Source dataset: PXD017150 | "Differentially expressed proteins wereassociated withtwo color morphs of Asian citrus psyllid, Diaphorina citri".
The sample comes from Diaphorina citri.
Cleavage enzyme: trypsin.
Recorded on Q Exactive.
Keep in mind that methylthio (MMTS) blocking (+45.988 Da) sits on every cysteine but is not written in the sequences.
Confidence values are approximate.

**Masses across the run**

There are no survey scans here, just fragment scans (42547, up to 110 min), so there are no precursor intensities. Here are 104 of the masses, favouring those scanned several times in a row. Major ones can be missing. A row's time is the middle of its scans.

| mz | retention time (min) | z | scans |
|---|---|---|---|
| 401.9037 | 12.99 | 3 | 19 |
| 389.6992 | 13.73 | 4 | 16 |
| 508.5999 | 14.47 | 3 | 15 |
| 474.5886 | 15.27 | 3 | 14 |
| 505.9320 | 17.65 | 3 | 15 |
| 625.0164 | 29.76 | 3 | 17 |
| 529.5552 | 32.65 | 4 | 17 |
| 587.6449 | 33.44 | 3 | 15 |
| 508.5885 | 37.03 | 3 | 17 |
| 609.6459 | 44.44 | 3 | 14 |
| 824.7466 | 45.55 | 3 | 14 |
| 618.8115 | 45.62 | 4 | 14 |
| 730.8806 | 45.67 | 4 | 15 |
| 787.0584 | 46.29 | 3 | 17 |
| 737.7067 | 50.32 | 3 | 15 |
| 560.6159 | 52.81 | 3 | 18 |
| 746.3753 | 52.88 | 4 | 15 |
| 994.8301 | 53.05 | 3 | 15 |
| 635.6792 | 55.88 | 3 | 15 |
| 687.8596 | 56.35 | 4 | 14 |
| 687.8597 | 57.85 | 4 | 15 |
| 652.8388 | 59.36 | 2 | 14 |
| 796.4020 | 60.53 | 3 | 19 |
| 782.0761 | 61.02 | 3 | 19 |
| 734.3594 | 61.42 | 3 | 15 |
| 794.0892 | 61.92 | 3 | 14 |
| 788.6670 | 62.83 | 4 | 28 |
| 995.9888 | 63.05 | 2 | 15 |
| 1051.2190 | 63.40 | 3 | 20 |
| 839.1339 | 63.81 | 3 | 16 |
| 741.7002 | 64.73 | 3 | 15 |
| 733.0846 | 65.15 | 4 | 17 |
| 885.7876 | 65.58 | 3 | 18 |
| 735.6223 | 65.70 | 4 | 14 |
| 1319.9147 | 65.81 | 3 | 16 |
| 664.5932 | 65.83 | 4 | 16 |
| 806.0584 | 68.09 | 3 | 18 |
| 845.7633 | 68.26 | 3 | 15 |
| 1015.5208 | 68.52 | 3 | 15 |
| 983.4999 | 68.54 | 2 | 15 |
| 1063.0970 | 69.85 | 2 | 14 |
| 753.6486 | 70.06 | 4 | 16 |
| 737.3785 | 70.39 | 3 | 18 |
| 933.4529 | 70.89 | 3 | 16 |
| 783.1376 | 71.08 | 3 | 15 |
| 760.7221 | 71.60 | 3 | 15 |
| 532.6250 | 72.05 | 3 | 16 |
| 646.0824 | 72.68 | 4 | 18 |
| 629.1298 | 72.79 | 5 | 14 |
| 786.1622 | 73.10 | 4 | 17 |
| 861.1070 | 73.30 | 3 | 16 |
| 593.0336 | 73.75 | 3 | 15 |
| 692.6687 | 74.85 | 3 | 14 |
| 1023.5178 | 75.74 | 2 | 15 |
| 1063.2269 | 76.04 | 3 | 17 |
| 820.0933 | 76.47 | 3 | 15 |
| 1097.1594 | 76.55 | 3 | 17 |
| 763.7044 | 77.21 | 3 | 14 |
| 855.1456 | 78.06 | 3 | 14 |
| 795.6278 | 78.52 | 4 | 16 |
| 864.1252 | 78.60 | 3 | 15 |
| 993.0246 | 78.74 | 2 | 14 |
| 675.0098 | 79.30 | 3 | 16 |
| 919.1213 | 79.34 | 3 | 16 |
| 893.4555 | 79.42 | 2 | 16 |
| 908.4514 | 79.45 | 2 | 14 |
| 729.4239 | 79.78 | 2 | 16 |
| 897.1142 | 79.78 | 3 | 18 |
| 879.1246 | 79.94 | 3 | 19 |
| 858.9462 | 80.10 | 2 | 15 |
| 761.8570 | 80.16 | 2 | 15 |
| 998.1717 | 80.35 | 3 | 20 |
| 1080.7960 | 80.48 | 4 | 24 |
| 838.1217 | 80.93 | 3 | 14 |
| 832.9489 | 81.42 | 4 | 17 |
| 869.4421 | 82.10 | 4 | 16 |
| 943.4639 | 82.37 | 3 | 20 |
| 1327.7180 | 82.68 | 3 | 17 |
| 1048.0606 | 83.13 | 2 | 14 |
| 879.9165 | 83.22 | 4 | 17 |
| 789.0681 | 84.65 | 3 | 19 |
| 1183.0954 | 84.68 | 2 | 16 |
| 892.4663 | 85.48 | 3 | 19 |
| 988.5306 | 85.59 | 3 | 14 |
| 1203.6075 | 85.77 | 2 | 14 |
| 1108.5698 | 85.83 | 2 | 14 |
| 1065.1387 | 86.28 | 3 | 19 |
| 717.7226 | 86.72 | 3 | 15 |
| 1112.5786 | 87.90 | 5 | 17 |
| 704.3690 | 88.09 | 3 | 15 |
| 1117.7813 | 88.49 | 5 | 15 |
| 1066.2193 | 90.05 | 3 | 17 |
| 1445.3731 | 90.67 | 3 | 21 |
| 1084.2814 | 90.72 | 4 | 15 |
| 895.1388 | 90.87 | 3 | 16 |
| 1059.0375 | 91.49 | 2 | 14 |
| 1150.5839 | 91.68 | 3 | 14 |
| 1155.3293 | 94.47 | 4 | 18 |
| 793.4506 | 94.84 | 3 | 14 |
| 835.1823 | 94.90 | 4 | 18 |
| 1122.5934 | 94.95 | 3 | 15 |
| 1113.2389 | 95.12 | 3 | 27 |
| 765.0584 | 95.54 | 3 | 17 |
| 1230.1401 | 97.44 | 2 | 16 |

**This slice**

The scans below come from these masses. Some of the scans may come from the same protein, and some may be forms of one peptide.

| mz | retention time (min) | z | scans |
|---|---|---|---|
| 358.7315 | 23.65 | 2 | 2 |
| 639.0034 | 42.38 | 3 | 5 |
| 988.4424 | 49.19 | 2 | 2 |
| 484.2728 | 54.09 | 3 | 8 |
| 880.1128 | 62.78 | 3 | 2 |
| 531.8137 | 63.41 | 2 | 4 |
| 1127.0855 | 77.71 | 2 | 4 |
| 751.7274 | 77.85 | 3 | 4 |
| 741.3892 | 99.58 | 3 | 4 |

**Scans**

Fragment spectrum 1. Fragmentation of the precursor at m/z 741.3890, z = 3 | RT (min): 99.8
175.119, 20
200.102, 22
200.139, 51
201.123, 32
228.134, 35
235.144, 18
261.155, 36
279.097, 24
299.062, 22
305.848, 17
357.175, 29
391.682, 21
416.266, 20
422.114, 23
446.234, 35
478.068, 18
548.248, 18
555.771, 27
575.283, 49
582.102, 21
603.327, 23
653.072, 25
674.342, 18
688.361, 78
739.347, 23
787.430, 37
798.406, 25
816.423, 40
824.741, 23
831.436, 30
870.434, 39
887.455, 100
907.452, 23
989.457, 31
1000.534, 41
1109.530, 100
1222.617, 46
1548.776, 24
ID: no reliable match

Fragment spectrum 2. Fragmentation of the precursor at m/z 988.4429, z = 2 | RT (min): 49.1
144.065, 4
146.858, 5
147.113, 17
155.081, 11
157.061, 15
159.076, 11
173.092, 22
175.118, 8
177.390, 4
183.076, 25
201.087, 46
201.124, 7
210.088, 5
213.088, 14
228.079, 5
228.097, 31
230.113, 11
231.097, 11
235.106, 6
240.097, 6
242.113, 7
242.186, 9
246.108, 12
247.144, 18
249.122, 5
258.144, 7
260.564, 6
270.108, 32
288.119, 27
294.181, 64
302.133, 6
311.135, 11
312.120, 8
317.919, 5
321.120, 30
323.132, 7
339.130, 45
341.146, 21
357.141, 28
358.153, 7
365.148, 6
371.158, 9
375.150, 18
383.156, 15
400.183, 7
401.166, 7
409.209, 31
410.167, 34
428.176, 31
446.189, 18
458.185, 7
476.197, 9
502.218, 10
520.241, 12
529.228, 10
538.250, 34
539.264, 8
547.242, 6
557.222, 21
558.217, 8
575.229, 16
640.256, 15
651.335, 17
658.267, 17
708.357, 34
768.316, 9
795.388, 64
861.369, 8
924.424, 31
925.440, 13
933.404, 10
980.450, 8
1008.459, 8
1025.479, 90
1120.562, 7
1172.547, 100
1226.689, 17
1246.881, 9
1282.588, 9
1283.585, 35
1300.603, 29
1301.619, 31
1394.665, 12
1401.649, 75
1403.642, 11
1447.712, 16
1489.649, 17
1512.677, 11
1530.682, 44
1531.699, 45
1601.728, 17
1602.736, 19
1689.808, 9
ID: EASSAETQFTESGLEDFK, very strong, 99%
Source protein: Uncharacterized protein LOC103520809 (LOC103520809, A0A3Q0JL68)
Ions assigned:
* 147.113 = y1
* 159.076 = int AS
* 173.092 = a2
* 183.076 = b2-H2O
* 201.087 = b2
* 213.088 = int ET-H2O
* 228.097 = int ASS-H2O
* 230.113 = int TQ
* 231.097 = int ET
* 246.108 = int ASS
* 249.122 = int FT
* 258.144 = int SGL
* 270.108 = b3-H2O
* 288.119 = b3
* 294.181 = y2
* 302.133 = int AET
* 357.141 = b4-H2O
* 375.150 = b4
* 409.209 = y3
* 428.176 = b5-H2O
* 446.189 = b5
* 520.241 = y4-H2O
* 538.250 = y4
* 557.222 = b6-H2O
* 575.229 = b6
* 651.335 = y5
* 658.267 = b7-H2O
* 708.357 = y6
* 795.388 = y7
* 924.424 = y8
* 933.404 = b9-H2O
* 1008.459 = y9-NH3
* 1025.479 = y9
* 1172.547 = y10
* 1282.588 = y11-H2O
* 1283.585 = y11-NH3
* 1300.603 = y11
* 1401.649 = y12
* 1512.677 = y13-H2O
* 1530.682 = y13
* 1601.728 = y14
* 1602.736 = y14 isotope

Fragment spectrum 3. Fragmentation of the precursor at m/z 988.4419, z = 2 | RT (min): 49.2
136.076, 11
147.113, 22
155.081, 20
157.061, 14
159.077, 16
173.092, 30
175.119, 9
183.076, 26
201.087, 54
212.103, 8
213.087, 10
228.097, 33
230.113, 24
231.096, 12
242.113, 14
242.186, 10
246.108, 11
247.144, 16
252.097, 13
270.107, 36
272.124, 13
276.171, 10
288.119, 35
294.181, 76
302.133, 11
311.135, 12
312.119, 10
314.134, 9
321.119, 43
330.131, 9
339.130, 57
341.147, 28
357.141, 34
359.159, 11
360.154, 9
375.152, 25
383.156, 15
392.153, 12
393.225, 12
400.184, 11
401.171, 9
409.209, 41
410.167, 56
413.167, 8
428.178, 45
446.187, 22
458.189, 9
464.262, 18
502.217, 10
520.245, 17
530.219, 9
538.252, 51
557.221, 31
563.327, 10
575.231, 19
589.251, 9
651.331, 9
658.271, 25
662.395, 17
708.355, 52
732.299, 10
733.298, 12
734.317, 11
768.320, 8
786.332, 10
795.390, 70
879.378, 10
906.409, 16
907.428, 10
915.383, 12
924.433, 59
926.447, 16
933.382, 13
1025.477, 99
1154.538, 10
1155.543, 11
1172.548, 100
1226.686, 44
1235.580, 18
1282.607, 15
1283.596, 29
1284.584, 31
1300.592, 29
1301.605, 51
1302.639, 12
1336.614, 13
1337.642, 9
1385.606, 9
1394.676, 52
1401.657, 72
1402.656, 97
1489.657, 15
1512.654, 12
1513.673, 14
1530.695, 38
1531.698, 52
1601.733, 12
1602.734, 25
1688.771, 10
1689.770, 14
Same precursor as scan 2 and at about the same time. Recurring here: scan 2's y7, y8, y9, y10, y11, y12, y13 and y14.
ID: EASSAETQFTESGLEDFK, very strong, 99%
Source protein: Uncharacterized protein LOC103520809 (LOC103520809, A0A3Q0JL68)
Ions assigned:
* 147.113 = y1
* 159.077 = int AS
* 173.092 = a2
* 183.076 = b2-H2O
* 201.087 = b2
* 212.103 = int TQ-H2O
* 213.087 = int ET-H2O
* 228.097 = int ASS-H2O
* 230.113 = int TQ
* 231.096 = int ET
* 246.108 = int ASS
* 270.107 = b3-H2O
* 276.171 = y2-H2O
* 288.119 = b3
* 294.181 = y2
* 302.133 = int AET
* 341.147 = int ETQ-H2O
* 357.141 = b4-H2O
* 359.159 = int ETQ
* 375.152 = b4
* 409.209 = y3
* 428.178 = b5-H2O
* 446.187 = b5
* 520.245 = y4-H2O
* 538.252 = y4
* 557.221 = b6-H2O
* 575.231 = b6
* 651.331 = y5
* 658.271 = b7-H2O
* 708.355 = y6
* 786.332 = b8-H2O
* 795.390 = y7
* 924.433 = y8
* 1025.477 = y9
* 1154.538 = y10-H2O
* 1155.543 = y10-H2O isotope
* 1172.548 = y10
* 1282.607 = y11-H2O
* 1300.592 = y11
* 1401.657 = y12
* 1402.656 = y12 isotope
* 1513.673 = y13-NH3
* 1530.695 = y13
* 1531.698 = y13 isotope
* 1601.733 = y14
* 1688.771 = y15
* 1689.770 = y15 isotope

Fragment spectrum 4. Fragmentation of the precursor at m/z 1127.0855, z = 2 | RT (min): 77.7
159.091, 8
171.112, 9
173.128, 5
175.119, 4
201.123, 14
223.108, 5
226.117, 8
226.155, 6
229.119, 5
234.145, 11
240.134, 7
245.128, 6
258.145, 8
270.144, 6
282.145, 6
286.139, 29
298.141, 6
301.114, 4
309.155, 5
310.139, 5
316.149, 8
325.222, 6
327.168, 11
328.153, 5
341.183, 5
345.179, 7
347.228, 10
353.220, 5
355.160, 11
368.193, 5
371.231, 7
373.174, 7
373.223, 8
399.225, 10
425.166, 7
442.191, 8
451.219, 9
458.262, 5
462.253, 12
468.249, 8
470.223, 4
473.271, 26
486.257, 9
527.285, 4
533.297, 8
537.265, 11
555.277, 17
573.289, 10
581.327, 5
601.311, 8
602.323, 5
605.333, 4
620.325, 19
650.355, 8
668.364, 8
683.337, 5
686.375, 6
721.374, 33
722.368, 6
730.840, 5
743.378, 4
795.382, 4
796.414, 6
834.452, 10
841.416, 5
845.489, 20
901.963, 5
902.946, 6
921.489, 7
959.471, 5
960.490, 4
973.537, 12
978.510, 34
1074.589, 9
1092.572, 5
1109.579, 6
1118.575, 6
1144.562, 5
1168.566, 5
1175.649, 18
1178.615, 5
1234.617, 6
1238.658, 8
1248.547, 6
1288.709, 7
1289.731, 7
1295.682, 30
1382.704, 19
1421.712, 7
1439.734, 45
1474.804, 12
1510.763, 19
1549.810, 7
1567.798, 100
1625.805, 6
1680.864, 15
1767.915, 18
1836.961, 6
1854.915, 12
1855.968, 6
ID: GLDLSSIGAGSGLFGSITSADLSK, very strong, 99%
Source protein: Dihydrolipoamide acetyltransferase component of pyruvate dehydrogenase complex (LOC103512808, A0A3Q0J0I9)
Ions assigned:
* 171.112 = b2
* 173.128 = int LS-CO
* 201.123 = int LS
* 229.119 = int LD
* 234.145 = y2
* 258.145 = a3
* 286.139 = b3
* 298.141 = int DLS-H2O
* 316.149 = int DLS
* 345.179 = int SSIG
* 347.228 = y3
* 371.231 = a4
* 399.225 = b4
* 458.262 = a5
* 462.253 = y4
* 468.249 = b5-H2O
* 486.257 = b5
* 533.297 = y5
* 555.277 = b6-H2O
* 573.289 = b6
* 602.323 = y6-H2O
* 620.325 = y6
* 668.364 = b7-H2O
* 683.337 = y14-NH3++
* 686.375 = b7
* 721.374 = y7
* 796.414 = b9-H2O
* 834.452 = y8
* 921.489 = y9
* 960.490 = y10-H2O
* 978.510 = y10
* 1118.575 = parent-NH3++
* 1238.658 = y12
* 1295.682 = y13
* 1382.704 = y14
* 1421.712 = y15-H2O
* 1439.734 = y15
* 1510.763 = y16
* 1549.810 = y17-H2O
* 1567.798 = y17
* 1680.864 = y18
* 1767.915 = y19
* 1836.961 = y20-H2O
* 1854.915 = y20

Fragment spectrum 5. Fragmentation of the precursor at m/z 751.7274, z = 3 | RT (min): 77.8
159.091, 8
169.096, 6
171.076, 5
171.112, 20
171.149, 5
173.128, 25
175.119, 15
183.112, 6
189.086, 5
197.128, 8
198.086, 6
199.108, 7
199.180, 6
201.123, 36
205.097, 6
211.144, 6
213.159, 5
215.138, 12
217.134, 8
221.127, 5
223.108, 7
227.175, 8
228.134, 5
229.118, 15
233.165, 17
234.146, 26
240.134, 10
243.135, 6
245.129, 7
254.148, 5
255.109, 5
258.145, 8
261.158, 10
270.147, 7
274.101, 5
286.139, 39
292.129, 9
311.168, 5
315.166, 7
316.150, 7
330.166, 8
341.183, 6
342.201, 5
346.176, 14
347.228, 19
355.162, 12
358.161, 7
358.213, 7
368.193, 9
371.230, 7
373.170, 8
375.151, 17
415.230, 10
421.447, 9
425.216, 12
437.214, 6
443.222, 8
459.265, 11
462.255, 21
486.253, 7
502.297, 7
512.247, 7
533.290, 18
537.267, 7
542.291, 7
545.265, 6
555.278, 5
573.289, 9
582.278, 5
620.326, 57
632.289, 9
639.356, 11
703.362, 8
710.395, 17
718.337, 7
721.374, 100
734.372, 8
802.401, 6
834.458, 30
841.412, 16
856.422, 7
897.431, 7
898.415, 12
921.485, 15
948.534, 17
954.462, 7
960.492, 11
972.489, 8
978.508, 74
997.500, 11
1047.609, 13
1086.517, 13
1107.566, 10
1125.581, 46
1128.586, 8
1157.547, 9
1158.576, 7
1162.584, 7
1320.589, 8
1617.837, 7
The same neutral mass as scan 4, in a different charge state and at about the same time. Recurring here: that scan's y3, y4, y5, y6, y7, y8, y9 and y10.
ID: GLDLSSIGAGSGLFGSITSADLSK, very strong, 98%
Source protein: Dihydrolipoamide acetyltransferase component of pyruvate dehydrogenase complex (LOC103512808, A0A3Q0J0I9)
Ions assigned:
* 171.076 = int TS-H2O
* 171.112 = b2
* 173.128 = int LS-CO
* 183.112 = int LS-H2O
* 189.086 = int TS
* 197.128 = int IT-H2O
* 201.123 = int LS
* 205.097 = int FG
* 215.138 = int IT
* 229.118 = int LD
* 233.165 = int LF-CO
* 234.146 = y2
* 258.145 = a3
* 261.158 = int LF
* 274.101 = int SAD
* 286.139 = b3
* 292.129 = int FGS
* 315.166 = int GSGL
* 316.150 = int DLS
* 342.201 = int LDL
* 347.228 = y3
* 375.151 = int TSAD
* 462.255 = y4
* 486.253 = b5
* 533.290 = y5
* 555.278 = b6-H2O
* 573.289 = b6
* 620.326 = y6
* 703.362 = y7-H2O
* 721.374 = y7
* 834.458 = y8
* 921.485 = y9
* 960.492 = y10-H2O
* 978.508 = y10
* 997.500 = b12-H2O
* 1107.566 = y11-H2O
* 1125.581 = y11
* 1128.586 = b13

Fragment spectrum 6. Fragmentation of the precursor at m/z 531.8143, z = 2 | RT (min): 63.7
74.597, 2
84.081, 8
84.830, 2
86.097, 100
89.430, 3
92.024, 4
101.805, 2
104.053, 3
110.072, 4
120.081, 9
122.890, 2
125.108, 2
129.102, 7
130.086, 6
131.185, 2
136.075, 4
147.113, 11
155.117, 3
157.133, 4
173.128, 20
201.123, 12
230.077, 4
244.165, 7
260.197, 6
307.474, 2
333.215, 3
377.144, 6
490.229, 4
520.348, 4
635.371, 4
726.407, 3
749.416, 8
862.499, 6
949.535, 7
ID: LSINDFIIK, very strong, 99%
Source protein: Dihydrolipoamide acetyltransferase component of pyruvate dehydrogenase complex (LOC103512808, A0A3Q0J0I9)
Ions assigned:
* 84.081 = imm. K-NH3
* 86.097 = imm. L/I
* 120.081 = imm. F
* 129.102 = y1-H2O
* 130.086 = y1-NH3
* 147.113 = y1
* 173.128 = a2
* 201.123 = b2
* 230.077 = int ND
* 260.197 = y2
* 377.144 = int NDF
* 490.229 = int INDF
* 520.348 = y4
* 635.371 = y5
* 749.416 = y6
* 862.499 = y7
* 949.535 = y8

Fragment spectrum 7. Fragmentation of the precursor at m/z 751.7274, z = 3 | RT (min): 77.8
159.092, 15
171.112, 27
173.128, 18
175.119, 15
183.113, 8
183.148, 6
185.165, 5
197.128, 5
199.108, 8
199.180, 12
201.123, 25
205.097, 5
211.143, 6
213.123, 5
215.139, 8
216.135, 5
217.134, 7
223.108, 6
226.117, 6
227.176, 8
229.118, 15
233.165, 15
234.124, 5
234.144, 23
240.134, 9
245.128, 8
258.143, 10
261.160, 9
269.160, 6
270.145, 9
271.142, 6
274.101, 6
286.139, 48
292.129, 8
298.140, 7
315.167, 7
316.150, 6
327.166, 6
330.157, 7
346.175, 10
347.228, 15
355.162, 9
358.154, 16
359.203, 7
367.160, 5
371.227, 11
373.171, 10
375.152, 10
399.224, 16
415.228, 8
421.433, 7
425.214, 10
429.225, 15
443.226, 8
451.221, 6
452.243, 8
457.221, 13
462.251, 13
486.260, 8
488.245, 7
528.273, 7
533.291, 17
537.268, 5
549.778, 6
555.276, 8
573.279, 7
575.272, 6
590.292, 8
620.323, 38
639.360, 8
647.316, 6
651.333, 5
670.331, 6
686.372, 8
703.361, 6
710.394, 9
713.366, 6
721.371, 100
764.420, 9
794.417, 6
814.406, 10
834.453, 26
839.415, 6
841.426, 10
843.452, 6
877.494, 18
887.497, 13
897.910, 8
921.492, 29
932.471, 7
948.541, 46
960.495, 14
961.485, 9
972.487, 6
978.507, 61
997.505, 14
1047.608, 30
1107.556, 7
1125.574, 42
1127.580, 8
The same precursor as scan 5 and at about the same time. The peaks in common include scan 5's y4, y5, y6, y7, y8, y9, y10 and y11.
ID: GLDLSSIGAGSGLFGSITSADLSK, very strong, 99%
Source protein: Dihydrolipoamide acetyltransferase component of pyruvate dehydrogenase complex (LOC103512808, A0A3Q0J0I9)
Ions assigned:
* 171.112 = b2
* 173.128 = int LS-CO
* 183.113 = int LS-H2O
* 197.128 = int IT-H2O
* 201.123 = int LS
* 205.097 = int FG
* 215.139 = int IT
* 216.135 = y2-H2O
* 229.118 = int LD
* 233.165 = int LF-CO
* 234.144 = y2
* 258.143 = a3
* 261.160 = int LF
* 274.101 = int SAD
* 286.139 = b3
* 292.129 = int FGS
* 298.140 = int DLS-H2O
* 315.167 = int GSGL
* 316.150 = int DLS
* 347.228 = y3
* 371.227 = a4
* 375.152 = int TSAD
* 399.224 = b4
* 452.243 = y9-H2O++
* 462.251 = y4
* 533.291 = y5
* 555.276 = b6-H2O
* 620.323 = y6
* 686.372 = b7
* 703.361 = y7-H2O
* 721.371 = y7
* 834.453 = y8
* 921.492 = y9
* 960.495 = y10-H2O
* 961.485 = y10-NH3
* 978.507 = y10
* 1107.556 = y11-H2O
* 1125.574 = y11

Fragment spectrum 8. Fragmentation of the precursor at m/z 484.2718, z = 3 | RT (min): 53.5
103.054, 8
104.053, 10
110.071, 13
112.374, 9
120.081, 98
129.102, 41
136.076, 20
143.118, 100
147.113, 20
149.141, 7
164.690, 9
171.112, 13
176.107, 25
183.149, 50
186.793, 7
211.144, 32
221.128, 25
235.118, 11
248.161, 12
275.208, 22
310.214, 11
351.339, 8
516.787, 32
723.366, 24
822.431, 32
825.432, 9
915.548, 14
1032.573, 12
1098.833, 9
ID: GLFTPIVFDADKK, very strong, 99%
Source protein: Dihydrolipoamide acetyltransferase component of pyruvate dehydrogenase complex (LOC103512808, A0A3Q0J0I9)
Ions assigned:
* 120.081 = imm. F
* 129.102 = y1-H2O
* 143.118 = a2
* 147.113 = y1
* 171.112 = b2
* 183.149 = int PI-CO
* 211.144 = int PI
* 275.208 = y2
* 310.214 = int PIV
* 516.787 = y9++
* 723.366 = y6
* 822.431 = y7
* 1032.573 = y9

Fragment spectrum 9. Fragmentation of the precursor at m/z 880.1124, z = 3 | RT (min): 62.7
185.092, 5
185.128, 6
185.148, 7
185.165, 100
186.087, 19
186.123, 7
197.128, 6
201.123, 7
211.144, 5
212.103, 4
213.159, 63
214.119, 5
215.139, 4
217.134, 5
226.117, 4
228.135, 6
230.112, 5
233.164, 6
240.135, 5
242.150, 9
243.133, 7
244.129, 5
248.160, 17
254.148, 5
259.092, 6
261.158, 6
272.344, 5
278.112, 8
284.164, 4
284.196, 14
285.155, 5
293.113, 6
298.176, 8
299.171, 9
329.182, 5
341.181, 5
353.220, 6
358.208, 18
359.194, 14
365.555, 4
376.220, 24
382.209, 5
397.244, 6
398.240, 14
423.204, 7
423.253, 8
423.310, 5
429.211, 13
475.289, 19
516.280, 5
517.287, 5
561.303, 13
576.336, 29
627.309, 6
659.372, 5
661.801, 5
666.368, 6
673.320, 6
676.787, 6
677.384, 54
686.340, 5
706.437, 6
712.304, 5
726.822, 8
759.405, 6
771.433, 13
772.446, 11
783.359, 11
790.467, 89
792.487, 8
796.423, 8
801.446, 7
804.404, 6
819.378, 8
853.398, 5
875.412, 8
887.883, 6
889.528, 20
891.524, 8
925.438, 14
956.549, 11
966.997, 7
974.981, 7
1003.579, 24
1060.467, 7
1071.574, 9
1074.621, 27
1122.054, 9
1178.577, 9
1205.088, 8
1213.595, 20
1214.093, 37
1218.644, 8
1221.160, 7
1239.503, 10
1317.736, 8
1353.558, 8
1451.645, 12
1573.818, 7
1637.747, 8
ID: VIANYEEMDKEELANVLTTVQTK, very strong, 99%
Source protein: Uncharacterized protein LOC103520809 (LOC103520809, A0A3Q0JL68)
Ions assigned:
* 185.128 = int IA
* 185.165 = a2
* 186.087 = int AN
* 186.123 = int NV-CO
* 197.128 = int LT-H2O
* 201.123 = int TV
* 212.103 = int QT-H2O
* 213.159 = b2
* 214.119 = int NV
* 215.139 = int LT
* 228.135 = int VQ
* 230.112 = int QT
* 243.133 = int EL
* 244.129 = int DK
* 248.160 = y2
* 259.092 = int EE
* 278.112 = int NY
* 284.196 = b3
* 285.155 = int ANV
* 293.113 = int YE
* 299.171 = int IAN
* 329.182 = int TVQ
* 358.208 = y3-H2O
* 359.194 = y3-NH3
* 376.220 = y3
* 398.240 = b4
* 475.289 = y4
* 561.303 = b5
* 576.336 = y5
* 659.372 = y6-H2O
* 661.801 = b11++
* 673.320 = b6-NH3
* 677.384 = y6
* 772.446 = y7-H2O
* 790.467 = y7
* 819.378 = b7
* 875.412 = b15++
* 889.528 = y8
* 1003.579 = y9
* 1074.621 = y10
* 1205.088 = y21-NH3++
* 1213.595 = y21++
* 1214.093 = y21++ isotope
* 1451.645 = b12

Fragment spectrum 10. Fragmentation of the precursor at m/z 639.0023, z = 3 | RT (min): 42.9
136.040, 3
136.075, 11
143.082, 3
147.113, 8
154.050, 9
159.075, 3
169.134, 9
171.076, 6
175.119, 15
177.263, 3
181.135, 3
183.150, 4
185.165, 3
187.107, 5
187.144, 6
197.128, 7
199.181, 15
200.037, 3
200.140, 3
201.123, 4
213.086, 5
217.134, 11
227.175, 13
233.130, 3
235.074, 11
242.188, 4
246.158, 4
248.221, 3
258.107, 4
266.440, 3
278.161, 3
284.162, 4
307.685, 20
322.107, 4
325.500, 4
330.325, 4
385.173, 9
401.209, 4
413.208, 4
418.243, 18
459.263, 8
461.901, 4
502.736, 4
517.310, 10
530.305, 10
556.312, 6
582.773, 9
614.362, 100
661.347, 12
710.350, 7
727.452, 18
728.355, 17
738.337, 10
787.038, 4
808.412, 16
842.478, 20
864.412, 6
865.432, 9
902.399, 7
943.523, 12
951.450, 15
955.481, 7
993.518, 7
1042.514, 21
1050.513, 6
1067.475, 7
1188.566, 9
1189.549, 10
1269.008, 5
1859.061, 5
ID: SAKPTAN[+0.9840]GPFTDLPVSGVR, very strong, 98%
Source protein: Dihydrolipoamide acetyltransferase component of pyruvate dehydrogenase complex (LOC103512808, A0A3Q0J0I9)
Ions assigned:
* 159.075 = b2
* 169.134 = int PV-CO
* 175.119 = y1
* 187.107 = int VS
* 197.128 = int PV
* 200.140 = int AK
* 284.162 = int PVS
* 307.685 = y6++
* 385.173 = int PTAN[+0.9840]
* 401.209 = y4-NH3
* 413.208 = b9++
* 418.243 = y4
* 517.310 = y5
* 556.312 = b6
* 614.362 = y6
* 710.350 = b8-H2O
* 727.452 = y7
* 728.355 = b8
* 842.478 = y8
* 943.523 = y9
* 1188.566 = b12

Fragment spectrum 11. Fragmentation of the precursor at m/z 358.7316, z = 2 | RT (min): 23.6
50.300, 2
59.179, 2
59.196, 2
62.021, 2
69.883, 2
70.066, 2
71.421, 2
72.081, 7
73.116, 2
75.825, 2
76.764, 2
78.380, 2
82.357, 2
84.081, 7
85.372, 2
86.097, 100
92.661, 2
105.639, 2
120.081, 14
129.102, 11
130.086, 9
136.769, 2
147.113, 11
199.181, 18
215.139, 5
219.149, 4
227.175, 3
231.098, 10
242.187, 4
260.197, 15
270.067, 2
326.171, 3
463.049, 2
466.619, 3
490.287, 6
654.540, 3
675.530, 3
ID: unknown

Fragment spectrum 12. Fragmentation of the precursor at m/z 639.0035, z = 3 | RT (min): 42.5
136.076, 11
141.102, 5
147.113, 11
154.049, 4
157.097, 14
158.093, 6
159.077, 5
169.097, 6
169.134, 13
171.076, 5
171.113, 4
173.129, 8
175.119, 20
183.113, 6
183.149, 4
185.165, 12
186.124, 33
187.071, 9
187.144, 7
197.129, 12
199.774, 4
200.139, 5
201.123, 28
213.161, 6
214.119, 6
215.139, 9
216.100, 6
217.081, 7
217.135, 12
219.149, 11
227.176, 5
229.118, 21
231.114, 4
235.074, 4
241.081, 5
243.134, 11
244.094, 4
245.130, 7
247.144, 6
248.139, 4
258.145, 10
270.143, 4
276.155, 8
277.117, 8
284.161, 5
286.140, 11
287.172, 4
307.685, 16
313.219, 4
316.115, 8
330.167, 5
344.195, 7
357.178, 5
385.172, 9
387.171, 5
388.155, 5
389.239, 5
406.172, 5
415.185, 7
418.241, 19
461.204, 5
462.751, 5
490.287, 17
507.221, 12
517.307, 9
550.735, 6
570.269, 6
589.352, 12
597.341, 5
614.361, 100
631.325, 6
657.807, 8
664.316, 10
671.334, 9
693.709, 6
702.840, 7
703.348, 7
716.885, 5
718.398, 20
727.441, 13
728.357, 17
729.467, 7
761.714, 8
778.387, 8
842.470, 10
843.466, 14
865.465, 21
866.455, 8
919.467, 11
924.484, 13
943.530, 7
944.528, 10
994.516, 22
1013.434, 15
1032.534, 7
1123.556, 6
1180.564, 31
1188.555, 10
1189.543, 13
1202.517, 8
Same precursor as scan 10 and at about the same time. Shared peaks include that scan's y1, y4, y5, y6, y6++, y7, y8 and y9.
ID: SAKPTAN[+0.9840]GPFTDLPVSGVR, strong, 95%
Source protein: Dihydrolipoamide acetyltransferase component of pyruvate dehydrogenase complex (LOC103512808, A0A3Q0J0I9)
Ions assigned:
* 158.093 = y1-NH3
* 159.077 = b2
* 175.119 = y1
* 244.094 = int AN[+0.9840]G
* 270.143 = b3-NH3
* 284.161 = int PVS
* 287.172 = b3
* 307.685 = y6++
* 330.167 = int TDL
* 385.172 = int PTAN[+0.9840]
* 418.241 = y4
* 461.204 = int PFTD
* 517.307 = y5
* 597.341 = y6-NH3
* 614.361 = y6
* 671.334 = b7
* 727.441 = y7
* 728.357 = b8
* 842.470 = y8
* 943.530 = y9
* 1188.555 = b12

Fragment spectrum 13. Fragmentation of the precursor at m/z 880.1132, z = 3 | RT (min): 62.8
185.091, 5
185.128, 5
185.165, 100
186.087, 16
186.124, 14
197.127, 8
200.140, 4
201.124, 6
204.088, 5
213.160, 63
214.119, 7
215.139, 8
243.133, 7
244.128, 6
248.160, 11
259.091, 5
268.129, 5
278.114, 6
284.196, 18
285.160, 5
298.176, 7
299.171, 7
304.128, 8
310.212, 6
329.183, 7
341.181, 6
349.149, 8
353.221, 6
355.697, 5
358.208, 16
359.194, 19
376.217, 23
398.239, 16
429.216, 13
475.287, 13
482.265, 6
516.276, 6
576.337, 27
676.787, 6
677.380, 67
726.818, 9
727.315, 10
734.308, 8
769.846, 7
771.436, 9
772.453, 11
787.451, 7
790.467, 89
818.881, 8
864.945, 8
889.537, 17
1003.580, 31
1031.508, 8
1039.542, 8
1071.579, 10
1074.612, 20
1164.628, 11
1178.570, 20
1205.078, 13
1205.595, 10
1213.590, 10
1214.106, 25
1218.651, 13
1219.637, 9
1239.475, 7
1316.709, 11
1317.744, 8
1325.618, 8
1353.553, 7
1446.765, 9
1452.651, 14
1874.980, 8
The same precursor as scan 9 and at about the same time. The peaks in common include that scan's y4, y5, y6, y7, y8, y9, y10 and y21++.
ID: VIANYEEMDKEELANVLTTVQTK, very strong, 99%
Source protein: Uncharacterized protein LOC103520809 (LOC103520809, A0A3Q0JL68)
Ions assigned:
* 185.128 = int IA
* 185.165 = a2
* 186.087 = int AN
* 186.124 = int NV-CO
* 197.127 = int LT-H2O
* 201.124 = int TV
* 213.160 = b2
* 214.119 = int NV
* 215.139 = int LT
* 243.133 = int EL
* 244.128 = int DK
* 248.160 = y2
* 259.091 = int EE
* 278.114 = int NY
* 284.196 = b3
* 299.171 = int IAN
* 329.183 = int TVQ
* 349.149 = int ANY
* 358.208 = y3-H2O
* 359.194 = y3-NH3
* 376.217 = y3
* 398.239 = b4
* 475.287 = y4
* 576.337 = y5
* 677.380 = y6
* 772.453 = y7-H2O
* 787.451 = y14++
* 790.467 = y7
* 889.537 = y8
* 1003.580 = y9
* 1074.612 = y10
* 1205.078 = y21-NH3++
* 1213.590 = y21++

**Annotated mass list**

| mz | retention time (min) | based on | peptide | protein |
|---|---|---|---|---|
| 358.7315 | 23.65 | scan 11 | unassigned | - |
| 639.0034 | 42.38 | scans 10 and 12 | SAKPTAN[+0.9840]GPFTDLPVSGVR | Dihydrolipoamide acetyltransferase component of pyruvate dehydrogenase complex (A0A3Q0J0I9) |
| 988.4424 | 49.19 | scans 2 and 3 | EASSAETQFTESGLEDFK | Uncharacterized protein LOC103520809 (A0A3Q0JL68) |
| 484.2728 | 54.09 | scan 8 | GLFTPIVFDADKK | Dihydrolipoamide acetyltransferase component of pyruvate dehydrogenase complex (A0A3Q0J0I9) |
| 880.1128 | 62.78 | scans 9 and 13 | VIANYEEMDKEELANVLTTVQTK | Uncharacterized protein LOC103520809 (A0A3Q0JL68) |
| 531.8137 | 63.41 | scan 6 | LSINDFIIK | Dihydrolipoamide acetyltransferase component of pyruvate dehydrogenase complex (A0A3Q0J0I9) |
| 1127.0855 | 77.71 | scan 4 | GLDLSSIGAGSGLFGSITSADLSK | Dihydrolipoamide acetyltransferase component of pyruvate dehydrogenase complex (A0A3Q0J0I9) |
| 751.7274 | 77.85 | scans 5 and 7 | GLDLSSIGAGSGLFGSITSADLSK | Dihydrolipoamide acetyltransferase component of pyruvate dehydrogenase complex (A0A3Q0J0I9) |
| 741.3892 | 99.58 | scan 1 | unassigned | - |

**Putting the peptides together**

- Scans 2, 3, 9 and 13: 2 peptides of Uncharacterized protein LOC103520809 (LOC103520809, A0A3Q0JL68). These scans cover residues 21-38 and 48-70 of its 325 residues.
- Scans 4, 5, 6, 7, 8, 10 and 12: 4 peptides of Dihydrolipoamide acetyltransferase component of pyruvate dehydrogenase complex (LOC103512808, A0A3Q0J0I9). These scans cover residues 224-247, 260-278, 324-332 and 370-382 of its 860 residues.